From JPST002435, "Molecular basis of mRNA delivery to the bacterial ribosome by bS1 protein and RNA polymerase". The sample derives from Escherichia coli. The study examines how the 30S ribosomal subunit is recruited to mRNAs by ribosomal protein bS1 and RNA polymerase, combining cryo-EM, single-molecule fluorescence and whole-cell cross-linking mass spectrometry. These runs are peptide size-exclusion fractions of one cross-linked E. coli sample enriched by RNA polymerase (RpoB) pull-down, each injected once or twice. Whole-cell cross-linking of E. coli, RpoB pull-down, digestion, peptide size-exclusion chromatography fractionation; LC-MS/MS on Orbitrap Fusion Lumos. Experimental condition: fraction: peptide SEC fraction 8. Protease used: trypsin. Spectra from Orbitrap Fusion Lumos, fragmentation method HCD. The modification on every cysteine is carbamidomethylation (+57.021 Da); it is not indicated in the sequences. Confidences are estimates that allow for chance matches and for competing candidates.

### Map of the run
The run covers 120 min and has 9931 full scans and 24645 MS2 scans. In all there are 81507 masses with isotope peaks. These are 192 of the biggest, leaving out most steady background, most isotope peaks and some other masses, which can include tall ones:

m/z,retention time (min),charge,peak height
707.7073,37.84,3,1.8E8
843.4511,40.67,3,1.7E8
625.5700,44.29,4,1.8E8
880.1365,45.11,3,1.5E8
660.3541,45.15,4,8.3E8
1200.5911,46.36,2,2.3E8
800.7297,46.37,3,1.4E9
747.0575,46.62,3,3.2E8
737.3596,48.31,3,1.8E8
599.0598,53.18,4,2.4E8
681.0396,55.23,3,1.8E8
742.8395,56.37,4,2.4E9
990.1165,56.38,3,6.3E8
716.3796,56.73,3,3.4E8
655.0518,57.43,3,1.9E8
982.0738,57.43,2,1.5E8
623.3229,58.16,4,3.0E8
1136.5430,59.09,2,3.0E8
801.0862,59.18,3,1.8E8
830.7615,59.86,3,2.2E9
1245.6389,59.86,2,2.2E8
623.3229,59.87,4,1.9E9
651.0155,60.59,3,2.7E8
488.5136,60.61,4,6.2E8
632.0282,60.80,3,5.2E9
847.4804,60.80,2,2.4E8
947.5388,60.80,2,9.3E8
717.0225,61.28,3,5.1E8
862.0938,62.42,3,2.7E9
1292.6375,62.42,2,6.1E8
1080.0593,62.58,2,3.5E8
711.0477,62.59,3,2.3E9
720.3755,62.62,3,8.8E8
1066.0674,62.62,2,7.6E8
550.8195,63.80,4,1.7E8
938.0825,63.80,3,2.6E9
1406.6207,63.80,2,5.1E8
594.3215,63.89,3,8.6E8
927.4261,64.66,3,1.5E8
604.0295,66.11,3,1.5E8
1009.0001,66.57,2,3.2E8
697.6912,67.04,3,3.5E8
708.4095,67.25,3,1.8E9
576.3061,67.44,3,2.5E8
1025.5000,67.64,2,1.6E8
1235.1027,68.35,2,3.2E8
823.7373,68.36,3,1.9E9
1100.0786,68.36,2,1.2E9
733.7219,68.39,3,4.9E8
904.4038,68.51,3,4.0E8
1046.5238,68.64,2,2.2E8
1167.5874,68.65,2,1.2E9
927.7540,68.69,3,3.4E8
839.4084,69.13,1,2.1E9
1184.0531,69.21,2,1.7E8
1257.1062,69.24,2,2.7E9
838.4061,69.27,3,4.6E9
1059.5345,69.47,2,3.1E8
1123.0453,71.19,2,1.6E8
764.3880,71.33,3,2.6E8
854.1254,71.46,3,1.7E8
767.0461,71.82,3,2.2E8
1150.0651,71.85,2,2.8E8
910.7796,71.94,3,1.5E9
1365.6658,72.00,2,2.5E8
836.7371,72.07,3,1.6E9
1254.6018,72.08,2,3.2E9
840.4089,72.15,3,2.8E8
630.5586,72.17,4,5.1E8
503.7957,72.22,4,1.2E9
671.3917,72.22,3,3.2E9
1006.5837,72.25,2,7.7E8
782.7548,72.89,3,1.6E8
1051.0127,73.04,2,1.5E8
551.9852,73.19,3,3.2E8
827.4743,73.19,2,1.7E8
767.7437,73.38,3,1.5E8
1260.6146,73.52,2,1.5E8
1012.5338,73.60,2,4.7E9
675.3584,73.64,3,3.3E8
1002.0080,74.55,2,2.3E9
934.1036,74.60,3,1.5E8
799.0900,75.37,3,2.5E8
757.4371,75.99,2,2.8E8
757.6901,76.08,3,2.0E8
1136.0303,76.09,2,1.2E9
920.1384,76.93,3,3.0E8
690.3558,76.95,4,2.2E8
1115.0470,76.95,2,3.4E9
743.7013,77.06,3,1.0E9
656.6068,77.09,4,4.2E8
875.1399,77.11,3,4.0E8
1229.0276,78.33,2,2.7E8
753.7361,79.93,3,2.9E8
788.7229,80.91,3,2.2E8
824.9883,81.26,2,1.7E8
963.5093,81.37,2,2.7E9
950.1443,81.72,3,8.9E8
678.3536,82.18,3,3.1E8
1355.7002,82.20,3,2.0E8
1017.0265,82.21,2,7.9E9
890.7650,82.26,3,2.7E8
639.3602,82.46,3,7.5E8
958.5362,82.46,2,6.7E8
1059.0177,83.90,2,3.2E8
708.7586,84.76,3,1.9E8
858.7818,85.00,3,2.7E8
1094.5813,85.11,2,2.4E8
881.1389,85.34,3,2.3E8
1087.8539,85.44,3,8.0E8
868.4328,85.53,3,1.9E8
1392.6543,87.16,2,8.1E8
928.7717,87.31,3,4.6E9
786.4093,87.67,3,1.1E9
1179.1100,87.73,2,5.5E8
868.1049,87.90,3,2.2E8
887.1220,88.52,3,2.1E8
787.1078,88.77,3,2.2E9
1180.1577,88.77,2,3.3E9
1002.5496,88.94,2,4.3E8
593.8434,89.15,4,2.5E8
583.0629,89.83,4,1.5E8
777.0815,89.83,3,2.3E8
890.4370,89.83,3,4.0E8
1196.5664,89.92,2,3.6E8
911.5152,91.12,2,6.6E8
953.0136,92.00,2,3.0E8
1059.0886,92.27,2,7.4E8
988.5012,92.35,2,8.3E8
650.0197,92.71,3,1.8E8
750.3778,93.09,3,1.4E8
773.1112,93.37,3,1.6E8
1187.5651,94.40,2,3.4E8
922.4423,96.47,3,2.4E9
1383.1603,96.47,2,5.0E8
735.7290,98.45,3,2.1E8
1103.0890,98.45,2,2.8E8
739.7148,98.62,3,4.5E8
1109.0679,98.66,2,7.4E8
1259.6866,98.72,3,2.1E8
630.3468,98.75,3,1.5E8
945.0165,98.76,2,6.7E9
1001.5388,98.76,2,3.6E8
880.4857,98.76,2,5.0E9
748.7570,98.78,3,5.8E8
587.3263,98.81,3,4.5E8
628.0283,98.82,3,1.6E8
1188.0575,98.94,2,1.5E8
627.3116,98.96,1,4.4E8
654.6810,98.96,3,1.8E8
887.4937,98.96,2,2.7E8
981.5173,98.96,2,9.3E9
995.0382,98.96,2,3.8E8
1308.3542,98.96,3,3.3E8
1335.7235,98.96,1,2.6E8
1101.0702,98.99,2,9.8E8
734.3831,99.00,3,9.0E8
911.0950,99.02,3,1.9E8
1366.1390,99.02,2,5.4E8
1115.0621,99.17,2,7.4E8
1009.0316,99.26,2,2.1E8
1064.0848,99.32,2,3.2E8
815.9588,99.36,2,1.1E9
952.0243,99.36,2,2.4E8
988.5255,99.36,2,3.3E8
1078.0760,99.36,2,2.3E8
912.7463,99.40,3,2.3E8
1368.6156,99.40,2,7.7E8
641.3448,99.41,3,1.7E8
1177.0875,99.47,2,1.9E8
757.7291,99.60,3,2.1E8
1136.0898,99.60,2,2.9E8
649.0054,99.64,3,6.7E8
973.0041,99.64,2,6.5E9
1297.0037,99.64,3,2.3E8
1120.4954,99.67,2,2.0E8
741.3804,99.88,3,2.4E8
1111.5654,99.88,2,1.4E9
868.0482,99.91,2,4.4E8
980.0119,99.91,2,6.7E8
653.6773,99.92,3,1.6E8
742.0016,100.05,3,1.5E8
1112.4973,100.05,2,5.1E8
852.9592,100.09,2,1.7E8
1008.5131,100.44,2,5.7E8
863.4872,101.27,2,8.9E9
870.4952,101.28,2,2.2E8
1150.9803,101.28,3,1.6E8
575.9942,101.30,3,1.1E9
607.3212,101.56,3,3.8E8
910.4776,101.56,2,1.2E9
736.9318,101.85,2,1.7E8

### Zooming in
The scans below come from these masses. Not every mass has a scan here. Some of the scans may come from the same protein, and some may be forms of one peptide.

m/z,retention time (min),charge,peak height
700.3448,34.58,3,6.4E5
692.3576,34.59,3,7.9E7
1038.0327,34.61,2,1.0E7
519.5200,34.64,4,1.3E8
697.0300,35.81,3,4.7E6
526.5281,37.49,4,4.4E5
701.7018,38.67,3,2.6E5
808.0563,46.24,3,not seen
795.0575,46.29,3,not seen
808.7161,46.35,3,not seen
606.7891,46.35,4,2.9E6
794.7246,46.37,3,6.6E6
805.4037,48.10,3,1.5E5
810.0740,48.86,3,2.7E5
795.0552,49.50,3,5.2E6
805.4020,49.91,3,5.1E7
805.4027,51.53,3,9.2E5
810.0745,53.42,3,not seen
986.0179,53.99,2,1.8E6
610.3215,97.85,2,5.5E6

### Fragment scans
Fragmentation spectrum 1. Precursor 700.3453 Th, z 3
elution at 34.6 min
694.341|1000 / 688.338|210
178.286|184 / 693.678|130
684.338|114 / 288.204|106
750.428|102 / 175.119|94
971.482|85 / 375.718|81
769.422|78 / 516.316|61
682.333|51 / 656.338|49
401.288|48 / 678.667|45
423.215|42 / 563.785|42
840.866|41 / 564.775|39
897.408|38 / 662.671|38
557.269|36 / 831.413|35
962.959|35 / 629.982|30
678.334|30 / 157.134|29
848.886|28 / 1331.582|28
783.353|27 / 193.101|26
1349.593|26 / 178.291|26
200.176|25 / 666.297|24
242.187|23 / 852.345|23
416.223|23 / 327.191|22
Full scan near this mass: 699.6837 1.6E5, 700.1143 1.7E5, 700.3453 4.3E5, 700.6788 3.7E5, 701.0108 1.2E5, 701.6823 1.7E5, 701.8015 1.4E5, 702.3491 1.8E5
Peak annotations: y1 = 175.119, y2 = 288.204, y3 = 401.288, y4 = 516.316, y5²⁺ = 327.191, y6 = 750.428, y6²⁺ = 375.718, y10²⁺ = 564.775, b5 = 557.269, b6 = 656.338, b7 = 769.422, b9 = 971.482, b13 = 1349.593, b18²⁺ = 962.959, b13-H2O = 1331.582, b13-H2O²⁺ = 666.297, b15-H2O²⁺ = 783.353, b16-H2O²⁺ = 840.866, b17-H2O²⁺ = 897.408, precursor-H2O³⁺ = 694.341
Best match: VERGDVISDGPEAPHDILR and an aluminium ion in place of three protons (+23.958 Da), position not fixed by the fragments [fairly confident]
Protein: DNA-directed RNA polymerase subunit beta' (rpoC, P0A8T8)

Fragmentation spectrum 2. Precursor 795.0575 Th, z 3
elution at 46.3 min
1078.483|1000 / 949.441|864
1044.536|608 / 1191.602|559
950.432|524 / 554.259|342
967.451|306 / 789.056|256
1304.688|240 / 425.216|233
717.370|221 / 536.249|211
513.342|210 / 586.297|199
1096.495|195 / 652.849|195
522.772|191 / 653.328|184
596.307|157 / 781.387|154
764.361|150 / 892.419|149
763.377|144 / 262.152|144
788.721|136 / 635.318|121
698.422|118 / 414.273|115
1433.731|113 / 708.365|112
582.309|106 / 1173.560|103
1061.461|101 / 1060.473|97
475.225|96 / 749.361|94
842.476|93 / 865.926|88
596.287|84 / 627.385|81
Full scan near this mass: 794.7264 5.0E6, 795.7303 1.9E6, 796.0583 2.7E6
Peak annotations: no ion series assigned
Best match: no reliable match

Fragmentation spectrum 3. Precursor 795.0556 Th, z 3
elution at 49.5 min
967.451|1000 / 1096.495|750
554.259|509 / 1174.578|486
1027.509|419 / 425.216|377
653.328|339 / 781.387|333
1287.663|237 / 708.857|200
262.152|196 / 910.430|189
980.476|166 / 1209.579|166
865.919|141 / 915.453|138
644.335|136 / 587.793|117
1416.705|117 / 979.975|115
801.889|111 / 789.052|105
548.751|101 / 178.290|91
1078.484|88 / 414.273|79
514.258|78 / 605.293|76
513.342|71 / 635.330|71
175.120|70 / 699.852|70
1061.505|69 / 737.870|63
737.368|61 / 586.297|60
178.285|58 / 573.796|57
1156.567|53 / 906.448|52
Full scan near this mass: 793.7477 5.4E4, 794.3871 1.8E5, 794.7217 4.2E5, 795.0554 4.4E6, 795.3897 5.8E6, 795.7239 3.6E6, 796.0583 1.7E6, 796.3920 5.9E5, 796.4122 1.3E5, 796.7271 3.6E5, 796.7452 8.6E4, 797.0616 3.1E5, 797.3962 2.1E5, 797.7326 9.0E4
Peak annotations: y1 = 175.120, y2 = 262.152, y3 = 425.216, y4 = 554.259, y5 = 653.328, y6 = 781.387, y7 = 910.430, y8 = 967.451, y9 = 1096.495, y9²⁺ = 548.751, y10 = 1209.579, y10²⁺ = 605.293, b4 = 414.273, b5 = 513.342, b11 = 1027.509, b11²⁺ = 514.258, b12 = 1174.578, b12²⁺ = 587.793, b13 = 1287.663, b13²⁺ = 644.335, b14 = 1416.705, b14²⁺ = 708.857, b15²⁺ = 737.368, b16²⁺ = 801.889, b17²⁺ = 865.919, b18²⁺ = 915.453, b19²⁺ = 979.975, b20²⁺ = 1061.505, y9-H2O = 1078.484, b12-H2O = 1156.567, b13-H2O²⁺ = 635.330, b14-H2O²⁺ = 699.852, b18-H2O²⁺ = 906.448, precursor-H2O³⁺ = 789.052, b15²⁺ 13C = 737.870, b19²⁺ 13C = 980.476
Best match: KATIVN[Ammonia-loss]AGSSDFLEGEQVEYSR [leaning]
Protein: DNA-directed RNA polymerase subunit beta' (rpoC, P0A8T8), if the peptide is right

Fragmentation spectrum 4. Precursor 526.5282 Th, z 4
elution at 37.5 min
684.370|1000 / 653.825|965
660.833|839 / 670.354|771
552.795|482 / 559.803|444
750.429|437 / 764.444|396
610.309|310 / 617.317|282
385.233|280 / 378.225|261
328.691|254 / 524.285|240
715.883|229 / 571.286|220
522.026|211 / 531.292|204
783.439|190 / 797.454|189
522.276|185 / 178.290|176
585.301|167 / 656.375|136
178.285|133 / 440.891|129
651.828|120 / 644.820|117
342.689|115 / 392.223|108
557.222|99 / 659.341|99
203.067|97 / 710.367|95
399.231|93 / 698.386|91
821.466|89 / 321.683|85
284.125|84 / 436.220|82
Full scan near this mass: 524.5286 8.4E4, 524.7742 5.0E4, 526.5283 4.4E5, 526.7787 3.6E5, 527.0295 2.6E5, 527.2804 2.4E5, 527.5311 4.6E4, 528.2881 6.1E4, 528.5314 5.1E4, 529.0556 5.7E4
Peak annotations: no ion series assigned
Best match: no peptide assigned

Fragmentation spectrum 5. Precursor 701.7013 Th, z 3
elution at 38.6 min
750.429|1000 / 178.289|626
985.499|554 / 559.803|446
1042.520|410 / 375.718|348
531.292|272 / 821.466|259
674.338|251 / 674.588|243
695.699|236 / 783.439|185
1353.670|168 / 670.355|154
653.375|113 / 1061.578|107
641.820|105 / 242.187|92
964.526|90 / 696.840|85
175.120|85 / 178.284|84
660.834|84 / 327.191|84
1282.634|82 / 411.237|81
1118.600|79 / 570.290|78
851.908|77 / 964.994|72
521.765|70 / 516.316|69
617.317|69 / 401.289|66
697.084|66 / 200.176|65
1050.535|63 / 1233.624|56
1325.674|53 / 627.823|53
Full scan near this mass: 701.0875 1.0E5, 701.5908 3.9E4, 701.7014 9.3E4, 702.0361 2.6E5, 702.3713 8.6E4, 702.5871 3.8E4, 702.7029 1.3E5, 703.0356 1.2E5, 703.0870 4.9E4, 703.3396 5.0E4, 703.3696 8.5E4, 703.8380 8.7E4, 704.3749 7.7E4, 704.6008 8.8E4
Peak annotations: y1 = 175.120, y3 = 401.289, y4 = 516.316, y5 = 653.375, y5²⁺ = 327.191, y6 = 750.429, y6²⁺ = 375.718, y7 = 821.466, y7²⁺ = 411.237, y8 = 964.526, y9 = 1061.578, y9²⁺ = 531.292, y10 = 1118.600, y10²⁺ = 559.803, y11 = 1233.624, y11²⁺ = 617.317, y12²⁺ = 660.834, b6 = 670.355, b7 = 783.439, b9 = 985.499, b10 = 1042.520, b10²⁺ = 521.765, b11²⁺ = 570.290, b12 = 1282.634, b12²⁺ = 641.820, b13 = 1353.670, b16²⁺ = 851.908, b18²⁺ = 964.994, a13 = 1325.674, precursor-H2O³⁺ = 695.699
Best match: VE[Methyl]RGDVISDGPE[Methyl]APHDILR [tentative]; else VER[Methyl]GDVISDGPE[Methyl]APHDILR [doubtful]; else VERGD[Methyl]VISDGPE[Methyl]APHDILR [doubtful]
Positional isomers that this scan does not fully resolve.
Protein: DNA-directed RNA polymerase subunit beta' (rpoC, P0A8T8)

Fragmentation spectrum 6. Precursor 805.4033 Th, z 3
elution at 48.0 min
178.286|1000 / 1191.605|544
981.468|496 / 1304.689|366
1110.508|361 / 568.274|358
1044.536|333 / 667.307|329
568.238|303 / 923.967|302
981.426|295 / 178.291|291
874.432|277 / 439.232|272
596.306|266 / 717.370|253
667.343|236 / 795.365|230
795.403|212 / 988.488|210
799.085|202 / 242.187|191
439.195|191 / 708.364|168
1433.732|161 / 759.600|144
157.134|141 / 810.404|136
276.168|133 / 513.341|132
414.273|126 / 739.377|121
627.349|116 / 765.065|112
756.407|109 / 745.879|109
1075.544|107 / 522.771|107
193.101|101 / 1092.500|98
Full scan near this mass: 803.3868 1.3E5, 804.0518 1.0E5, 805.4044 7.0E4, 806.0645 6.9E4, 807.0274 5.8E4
Peak annotations: y2 = 276.168, y3 = 439.232, y4 = 568.274, y5 = 667.343, y6 = 795.403, y8 = 981.468, y9 = 1110.508, b4 = 414.273, b5 = 513.341, b11 = 1044.536, b11²⁺ = 522.771, b12 = 1191.605, b12²⁺ = 596.306, b13 = 1304.689, b14 = 1433.732, b14²⁺ = 717.370, b15²⁺ = 745.879, b16²⁺ = 810.404, b17²⁺ = 874.432, b18²⁺ = 923.967, b19²⁺ = 988.488, y9-H2O = 1092.500, b14-H2O²⁺ = 708.364
Best match: KATIVNAGSSDFLEGEQVEYSR[Methyl] [fairly confident]
Protein: DNA-directed RNA polymerase subunit beta' (rpoC, P0A8T8)

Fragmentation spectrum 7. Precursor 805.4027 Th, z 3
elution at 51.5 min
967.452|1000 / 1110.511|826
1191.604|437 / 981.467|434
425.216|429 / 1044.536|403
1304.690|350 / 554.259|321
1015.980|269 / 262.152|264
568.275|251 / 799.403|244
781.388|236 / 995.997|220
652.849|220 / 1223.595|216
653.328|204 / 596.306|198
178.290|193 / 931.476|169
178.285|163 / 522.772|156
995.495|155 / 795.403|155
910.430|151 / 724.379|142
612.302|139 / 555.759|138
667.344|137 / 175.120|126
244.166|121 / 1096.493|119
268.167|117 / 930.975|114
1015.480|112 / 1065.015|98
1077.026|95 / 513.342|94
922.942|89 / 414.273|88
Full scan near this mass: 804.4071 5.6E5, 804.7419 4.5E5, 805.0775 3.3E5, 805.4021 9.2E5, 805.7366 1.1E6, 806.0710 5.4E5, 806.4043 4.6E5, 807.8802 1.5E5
Peak annotations: no ion series assigned
Best match: no confident match

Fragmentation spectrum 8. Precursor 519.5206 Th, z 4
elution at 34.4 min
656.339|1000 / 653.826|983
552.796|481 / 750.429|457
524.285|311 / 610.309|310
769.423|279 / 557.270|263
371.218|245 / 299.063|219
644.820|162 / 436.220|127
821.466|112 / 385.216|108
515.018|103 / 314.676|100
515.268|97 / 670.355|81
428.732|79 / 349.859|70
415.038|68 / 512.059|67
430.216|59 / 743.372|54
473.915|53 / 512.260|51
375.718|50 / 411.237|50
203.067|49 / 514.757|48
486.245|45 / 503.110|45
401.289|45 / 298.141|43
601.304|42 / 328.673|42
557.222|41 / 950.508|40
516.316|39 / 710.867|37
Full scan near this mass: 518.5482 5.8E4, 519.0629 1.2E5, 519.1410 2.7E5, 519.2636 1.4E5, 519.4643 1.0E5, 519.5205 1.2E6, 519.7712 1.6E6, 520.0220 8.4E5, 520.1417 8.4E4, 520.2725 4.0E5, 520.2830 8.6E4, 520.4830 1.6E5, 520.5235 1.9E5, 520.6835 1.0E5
Relative to scan 1, the neutral mass is about 23.96 Da lighter. Shared peaks include scan 1's b5, b6, b7, y3, y4, y6 and y6²⁺. Moved by the same mass, divided by the ion's charge: that scan's y10²⁺ to 552.796.
Peak annotations: y3 = 401.289, y4 = 516.316, y6 = 750.429, y6²⁺ = 375.718, y7 = 821.466, y7²⁺ = 411.237, y8 = 950.508, y9²⁺ = 524.285, y9³⁺ = 349.859, y10²⁺ = 552.796, y11²⁺ = 610.309, y12²⁺ = 653.826, y12³⁺ = 436.220, y13³⁺ = 473.915, b5 = 557.270, b6 = 656.339, b6²⁺ = 328.673, b7 = 769.423, b8²⁺ = 428.732, b9²⁺ = 486.245, b10²⁺ = 514.757, y11-H2O²⁺ = 601.304, y12-H2O²⁺ = 644.820, precursor-H2O⁴⁺ = 515.018, precursor-NH3⁴⁺ = 515.268, SD internal = 203.067, PEA internal = 298.141
Best match: VERGDVISDGPEAPHDILR [confident]
Protein: DNA-directed RNA polymerase subunit beta' (rpoC, P0A8T8)

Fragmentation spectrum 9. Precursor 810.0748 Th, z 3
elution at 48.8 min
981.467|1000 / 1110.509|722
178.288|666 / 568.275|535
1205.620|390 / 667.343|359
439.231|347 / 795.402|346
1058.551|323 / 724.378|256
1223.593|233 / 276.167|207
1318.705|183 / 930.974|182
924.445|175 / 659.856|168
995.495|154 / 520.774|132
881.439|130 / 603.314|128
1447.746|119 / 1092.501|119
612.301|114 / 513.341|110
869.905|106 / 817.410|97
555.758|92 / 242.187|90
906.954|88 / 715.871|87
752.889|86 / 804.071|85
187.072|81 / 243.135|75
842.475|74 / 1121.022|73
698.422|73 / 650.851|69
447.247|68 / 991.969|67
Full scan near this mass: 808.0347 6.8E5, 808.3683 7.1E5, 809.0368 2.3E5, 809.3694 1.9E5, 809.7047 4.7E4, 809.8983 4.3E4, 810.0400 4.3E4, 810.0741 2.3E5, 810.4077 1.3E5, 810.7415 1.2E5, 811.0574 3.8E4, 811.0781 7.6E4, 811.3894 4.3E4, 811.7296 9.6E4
Peak annotations: no ion series assigned
Best match: not identified

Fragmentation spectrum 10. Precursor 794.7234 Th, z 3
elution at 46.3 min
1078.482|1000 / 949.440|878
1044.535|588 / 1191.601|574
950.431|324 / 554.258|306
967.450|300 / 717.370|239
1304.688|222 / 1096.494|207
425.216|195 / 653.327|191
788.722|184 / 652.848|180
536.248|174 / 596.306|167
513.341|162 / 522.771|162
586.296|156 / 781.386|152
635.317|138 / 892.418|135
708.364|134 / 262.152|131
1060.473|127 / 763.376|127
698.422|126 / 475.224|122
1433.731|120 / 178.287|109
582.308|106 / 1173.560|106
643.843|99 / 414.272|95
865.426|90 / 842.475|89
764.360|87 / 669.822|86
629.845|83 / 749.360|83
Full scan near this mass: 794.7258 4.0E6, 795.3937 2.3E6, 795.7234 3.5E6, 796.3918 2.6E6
Peak annotations: no ion series assigned
Best match: unassigned

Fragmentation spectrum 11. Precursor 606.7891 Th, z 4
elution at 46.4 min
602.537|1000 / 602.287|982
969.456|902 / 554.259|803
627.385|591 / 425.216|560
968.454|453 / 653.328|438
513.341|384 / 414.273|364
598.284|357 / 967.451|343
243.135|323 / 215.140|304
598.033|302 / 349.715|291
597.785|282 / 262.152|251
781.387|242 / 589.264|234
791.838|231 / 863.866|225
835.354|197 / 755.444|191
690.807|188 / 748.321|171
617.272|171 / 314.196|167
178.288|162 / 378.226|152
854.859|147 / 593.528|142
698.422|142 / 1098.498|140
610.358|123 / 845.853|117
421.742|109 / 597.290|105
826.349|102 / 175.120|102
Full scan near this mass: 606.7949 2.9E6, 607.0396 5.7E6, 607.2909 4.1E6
Peak annotations: y1 = 175.120, y2 = 262.152, y3 = 425.216, y4 = 554.259, y5 = 653.328, y6 = 781.387, y8 = 967.451, y10²⁺ = 617.272, y11²⁺ = 690.807, y12²⁺ = 748.321, y13²⁺ = 791.838, y14²⁺ = 835.354, y15²⁺ = 863.866, b4 = 414.273, b5 = 513.341, b6 = 627.385, b6²⁺ = 314.196, b7 = 698.422, b7²⁺ = 349.715, b8 = 755.444, b8²⁺ = 378.226, b9²⁺ = 421.742, y14-H2O²⁺ = 826.349, y15-H2O²⁺ = 854.859, b6-NH3 = 610.358, precursor-H2O⁴⁺ = 602.287, precursor-NH3⁴⁺ = 602.537, TI internal = 215.140
Best match: KATIVNAGSSDFLEGEQVEYSR, carrying an aluminium ion in place of three protons (+23.958 Da) at an undetermined site [fairly confident]
Protein: DNA-directed RNA polymerase subunit beta' (rpoC, P0A8T8)

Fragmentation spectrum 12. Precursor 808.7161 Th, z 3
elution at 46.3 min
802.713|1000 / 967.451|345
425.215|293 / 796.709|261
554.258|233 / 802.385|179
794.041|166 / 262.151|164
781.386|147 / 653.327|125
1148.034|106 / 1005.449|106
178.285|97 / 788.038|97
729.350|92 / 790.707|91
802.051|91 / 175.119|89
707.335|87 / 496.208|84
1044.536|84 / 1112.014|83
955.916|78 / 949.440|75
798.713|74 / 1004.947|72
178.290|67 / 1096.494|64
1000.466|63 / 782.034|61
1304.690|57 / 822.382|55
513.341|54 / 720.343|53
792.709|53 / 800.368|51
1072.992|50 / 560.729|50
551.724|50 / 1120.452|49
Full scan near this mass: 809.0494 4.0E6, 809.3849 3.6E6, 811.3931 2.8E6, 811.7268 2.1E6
Peak annotations: y1 = 175.119, y2 = 262.151, y3 = 425.215, y4 = 554.258, y5 = 653.327, y6 = 781.386, y8 = 967.451, y9 = 1120.452, y9²⁺ = 560.729, b5 = 513.341, b11 = 1044.536, b13 = 1304.690, b14²⁺ = 729.350, b16²⁺ = 822.382, b19²⁺ = 1000.466, y8-H2O = 949.440, y9-H2O²⁺ = 551.724, b14-H2O²⁺ = 720.343, b20-H2O²⁺ = 1072.992, precursor-H2O³⁺ = 802.713
Best match: KATIVNAGSSDFLEGEQVEYSR + an aluminium ion in place of three protons (+23.958 Da) (site open) [tentative]
Protein: DNA-directed RNA polymerase subunit beta' (rpoC, P0A8T8), if the peptide is right

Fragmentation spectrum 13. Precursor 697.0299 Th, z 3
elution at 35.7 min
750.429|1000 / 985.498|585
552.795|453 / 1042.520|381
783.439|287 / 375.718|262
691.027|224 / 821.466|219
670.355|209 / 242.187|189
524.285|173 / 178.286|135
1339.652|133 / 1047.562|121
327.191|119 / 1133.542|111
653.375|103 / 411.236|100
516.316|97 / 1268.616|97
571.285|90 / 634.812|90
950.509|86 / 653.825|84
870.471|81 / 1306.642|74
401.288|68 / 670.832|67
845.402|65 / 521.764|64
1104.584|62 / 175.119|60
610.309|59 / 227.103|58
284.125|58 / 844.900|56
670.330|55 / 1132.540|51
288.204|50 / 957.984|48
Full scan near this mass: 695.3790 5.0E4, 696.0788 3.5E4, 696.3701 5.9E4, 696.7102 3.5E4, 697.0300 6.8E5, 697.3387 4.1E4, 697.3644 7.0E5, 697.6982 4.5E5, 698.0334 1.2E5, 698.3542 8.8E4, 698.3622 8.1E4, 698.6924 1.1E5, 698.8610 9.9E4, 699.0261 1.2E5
Peak annotations: y1 = 175.119, y2 = 288.204, y3 = 401.288, y4 = 516.316, y5 = 653.375, y5²⁺ = 327.191, y6 = 750.429, y6²⁺ = 375.718, y7 = 821.466, y7²⁺ = 411.236, y8 = 950.509, y9 = 1047.562, y9²⁺ = 524.285, y10 = 1104.584, y10²⁺ = 552.795, y11²⁺ = 610.309, y12 = 1306.642, y12²⁺ = 653.825, b5 = 571.285, b6 = 670.355, b7 = 783.439, b8 = 870.471, b9 = 985.498, b10 = 1042.520, b10²⁺ = 521.764, b12 = 1268.616, b12²⁺ = 634.812, b13 = 1339.652, b13²⁺ = 670.330, b16²⁺ = 844.900, b18²⁺ = 957.984, precursor-H2O³⁺ = 691.027, PE internal = 227.103, GPE internal = 284.125, b13²⁺ 13C = 670.832, b16²⁺ 13C = 845.402
Best match: VE[Methyl]RGDVISDGPEAPHDILR [tentative]; else VER[Methyl]GDVISDGPEAPHDILR [doubtful]; else VERGD[Methyl]VISDGPEAPHDILR [doubtful]
Positional isomers that this scan does not fully resolve.
Protein: DNA-directed RNA polymerase subunit beta' (rpoC, P0A8T8)

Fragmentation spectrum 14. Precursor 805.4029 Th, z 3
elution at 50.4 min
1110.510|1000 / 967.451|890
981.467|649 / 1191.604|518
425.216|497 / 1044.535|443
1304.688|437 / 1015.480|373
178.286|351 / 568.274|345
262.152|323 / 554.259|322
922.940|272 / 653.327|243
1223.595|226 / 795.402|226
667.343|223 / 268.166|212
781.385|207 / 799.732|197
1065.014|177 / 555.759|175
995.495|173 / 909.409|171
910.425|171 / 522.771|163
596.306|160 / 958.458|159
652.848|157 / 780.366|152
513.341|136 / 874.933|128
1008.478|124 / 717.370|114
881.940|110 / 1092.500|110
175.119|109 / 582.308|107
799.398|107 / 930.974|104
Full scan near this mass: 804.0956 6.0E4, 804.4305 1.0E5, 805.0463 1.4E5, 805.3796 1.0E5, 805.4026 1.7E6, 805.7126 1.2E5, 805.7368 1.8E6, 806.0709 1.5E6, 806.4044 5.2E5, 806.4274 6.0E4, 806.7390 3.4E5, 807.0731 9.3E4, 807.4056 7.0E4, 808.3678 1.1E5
Peak annotations: y1 = 175.119, y2 = 262.152, y3 = 425.216, y4 = 554.259, y5 = 653.327, y6 = 781.385, y7 = 910.425, y8 = 967.451, y9 = 1110.510, y9²⁺ = 555.759, y10 = 1223.595, b5 = 513.341, b11 = 1044.535, b11²⁺ = 522.771, b12 = 1191.604, b12²⁺ = 596.306, b13 = 1304.688, b13²⁺ = 652.848, b18²⁺ = 930.974, b19²⁺ = 995.495, y9-H2O = 1092.500, precursor-H2O³⁺ = 799.398, precursor-NH3³⁺ = 799.732
Best match: KATIVNAGSSDFLE[Methyl]GEQVEYSR [tentative]; else KATIVNAGSSDFLEGE[Methyl]QVEYSR [doubtful]; else KATIVNAGSSDFLEGEQVE[Methyl]YSR [doubtful]
Positional isomers that this scan does not fully resolve.
Protein: DNA-directed RNA polymerase subunit beta' (rpoC, P0A8T8)

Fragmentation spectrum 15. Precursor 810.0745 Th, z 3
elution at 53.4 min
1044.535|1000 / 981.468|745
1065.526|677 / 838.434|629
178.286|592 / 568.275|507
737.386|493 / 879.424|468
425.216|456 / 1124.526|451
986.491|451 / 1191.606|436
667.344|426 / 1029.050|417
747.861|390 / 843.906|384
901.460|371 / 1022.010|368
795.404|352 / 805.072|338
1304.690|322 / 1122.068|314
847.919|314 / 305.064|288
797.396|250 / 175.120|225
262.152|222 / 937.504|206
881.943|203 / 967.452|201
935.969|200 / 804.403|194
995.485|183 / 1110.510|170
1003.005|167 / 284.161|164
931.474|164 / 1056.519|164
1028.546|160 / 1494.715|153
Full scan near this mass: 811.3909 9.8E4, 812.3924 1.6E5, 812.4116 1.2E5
Peak annotations: y1 = 175.120, y2 = 262.152, y3 = 425.216, y4 = 568.275, y5 = 667.344, y6 = 795.404, y8 = 981.468, y9 = 1124.526, b11 = 1044.535, b12 = 1191.606, b13 = 1304.690, b3-NH3 = 284.161, precursor-NH3³⁺ = 804.403
Best match: KATIVNAGSSDFLE[Methyl]GEQVE[Methyl]YSR [doubtful]; else KATIVNAGSSDFLEGE[Methyl]QVE[Methyl]YSR [doubtful]
Positional isomers that this scan does not fully resolve.
Protein: DNA-directed RNA polymerase subunit beta' (rpoC, P0A8T8), if the peptide is right

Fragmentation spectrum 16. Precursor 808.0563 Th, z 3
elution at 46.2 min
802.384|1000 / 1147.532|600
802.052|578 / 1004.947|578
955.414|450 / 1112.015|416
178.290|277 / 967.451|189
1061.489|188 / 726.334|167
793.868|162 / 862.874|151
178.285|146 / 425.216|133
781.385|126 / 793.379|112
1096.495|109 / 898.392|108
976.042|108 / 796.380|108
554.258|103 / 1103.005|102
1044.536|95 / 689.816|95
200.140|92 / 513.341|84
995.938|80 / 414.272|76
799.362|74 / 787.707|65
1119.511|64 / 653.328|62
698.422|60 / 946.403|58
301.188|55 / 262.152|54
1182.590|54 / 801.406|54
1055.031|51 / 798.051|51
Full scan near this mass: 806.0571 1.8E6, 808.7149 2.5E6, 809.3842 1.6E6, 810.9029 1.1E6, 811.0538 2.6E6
Relative to scan 11, the neutral mass is about 1.98 Da lighter. Recurring here: that scan's b5, b7, y2, y3, y4, y5, y6 and y8. Moved by the same mass, divided by the ion's charge: scan 11's y11²⁺ to 689.816, y15²⁺ to 862.874.
Peak annotations: y2 = 262.152, y3 = 425.216, y4 = 554.258, y5 = 653.328, y6 = 781.385, y8 = 967.451, y11²⁺ = 689.816, y15²⁺ = 862.874, y16²⁺ = 898.392, y17²⁺ = 955.414, y18²⁺ = 1004.947, y19²⁺ = 1061.489, y20²⁺ = 1112.015, y21²⁺ = 1147.532, b2 = 200.140, b3 = 301.188, b4 = 414.272, b5 = 513.341, b7 = 698.422, b11 = 1044.536, y17-H2O²⁺ = 946.403, y18-H2O²⁺ = 995.938, y20-H2O²⁺ = 1103.005, precursor-H2O³⁺ = 802.052, precursor-NH3³⁺ = 802.384
Best match: KATIVNAGSSDFLEGEQVEYSR with a sodium ion in place of a proton (+21.982 Da); the site is not settled [fairly confident]
Protein: DNA-directed RNA polymerase subunit beta' (rpoC, P0A8T8)

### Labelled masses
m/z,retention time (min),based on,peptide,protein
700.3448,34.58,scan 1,"VERGDVISDGPEAPHDILR and an aluminium ion in place of three protons (+23.958 Da), position not fixed by the fragments",rpoC
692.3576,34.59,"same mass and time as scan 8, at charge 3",VERGDVISDGPEAPHDILR,rpoC
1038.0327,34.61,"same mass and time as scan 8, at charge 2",VERGDVISDGPEAPHDILR,rpoC
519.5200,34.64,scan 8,VERGDVISDGPEAPHDILR,rpoC
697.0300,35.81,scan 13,VE[Methyl]RGDVISDGPEAPHDILR (site uncertain),rpoC
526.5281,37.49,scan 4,unknown,-
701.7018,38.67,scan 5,VE[Methyl]RGDVISDGPE[Methyl]APHDILR (site uncertain),rpoC
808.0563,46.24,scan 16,KATIVNAGSSDFLEGEQVEYSR + a sodium ion in place of a proton (+21.982 Da) (site open),rpoC
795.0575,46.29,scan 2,unknown,-
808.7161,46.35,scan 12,KATIVNAGSSDFLEGEQVEYSR + an aluminium ion in place of three protons (+23.958 Da) (site open) (only a guess),"rpoC, if the peptide is right"
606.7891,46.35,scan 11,KATIVNAGSSDFLEGEQVEYSR with an aluminium ion in place of three protons (+23.958 Da); the site is not settled,rpoC
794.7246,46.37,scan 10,unknown,-
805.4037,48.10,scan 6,KATIVNAGSSDFLEGEQVEYSR[Methyl],rpoC
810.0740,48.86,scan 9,unknown,-
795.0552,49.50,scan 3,KATIVN[Ammonia-loss]AGSSDFLEGEQVEYSR (uncertain),"rpoC, if the peptide is right"
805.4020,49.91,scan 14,KATIVNAGSSDFLE[Methyl]GEQVEYSR (site uncertain),rpoC
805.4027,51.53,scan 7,unknown,-
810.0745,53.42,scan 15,KATIVNAGSSDFLE[Methyl]GEQVE[Methyl]YSR (only a guess),"rpoC, if the peptide is right"
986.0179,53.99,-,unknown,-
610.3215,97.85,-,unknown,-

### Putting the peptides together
- Scans 1, 5, 6, 8, 11, 13, 14 and 16: 2 peptides of DNA-directed RNA polymerase subunit beta' (rpoC, P0A8T8). These scans cover residues 1204-1222 and 1263-1284 of its 1407 residues. Scans 3, 12 and 15 may belong here too.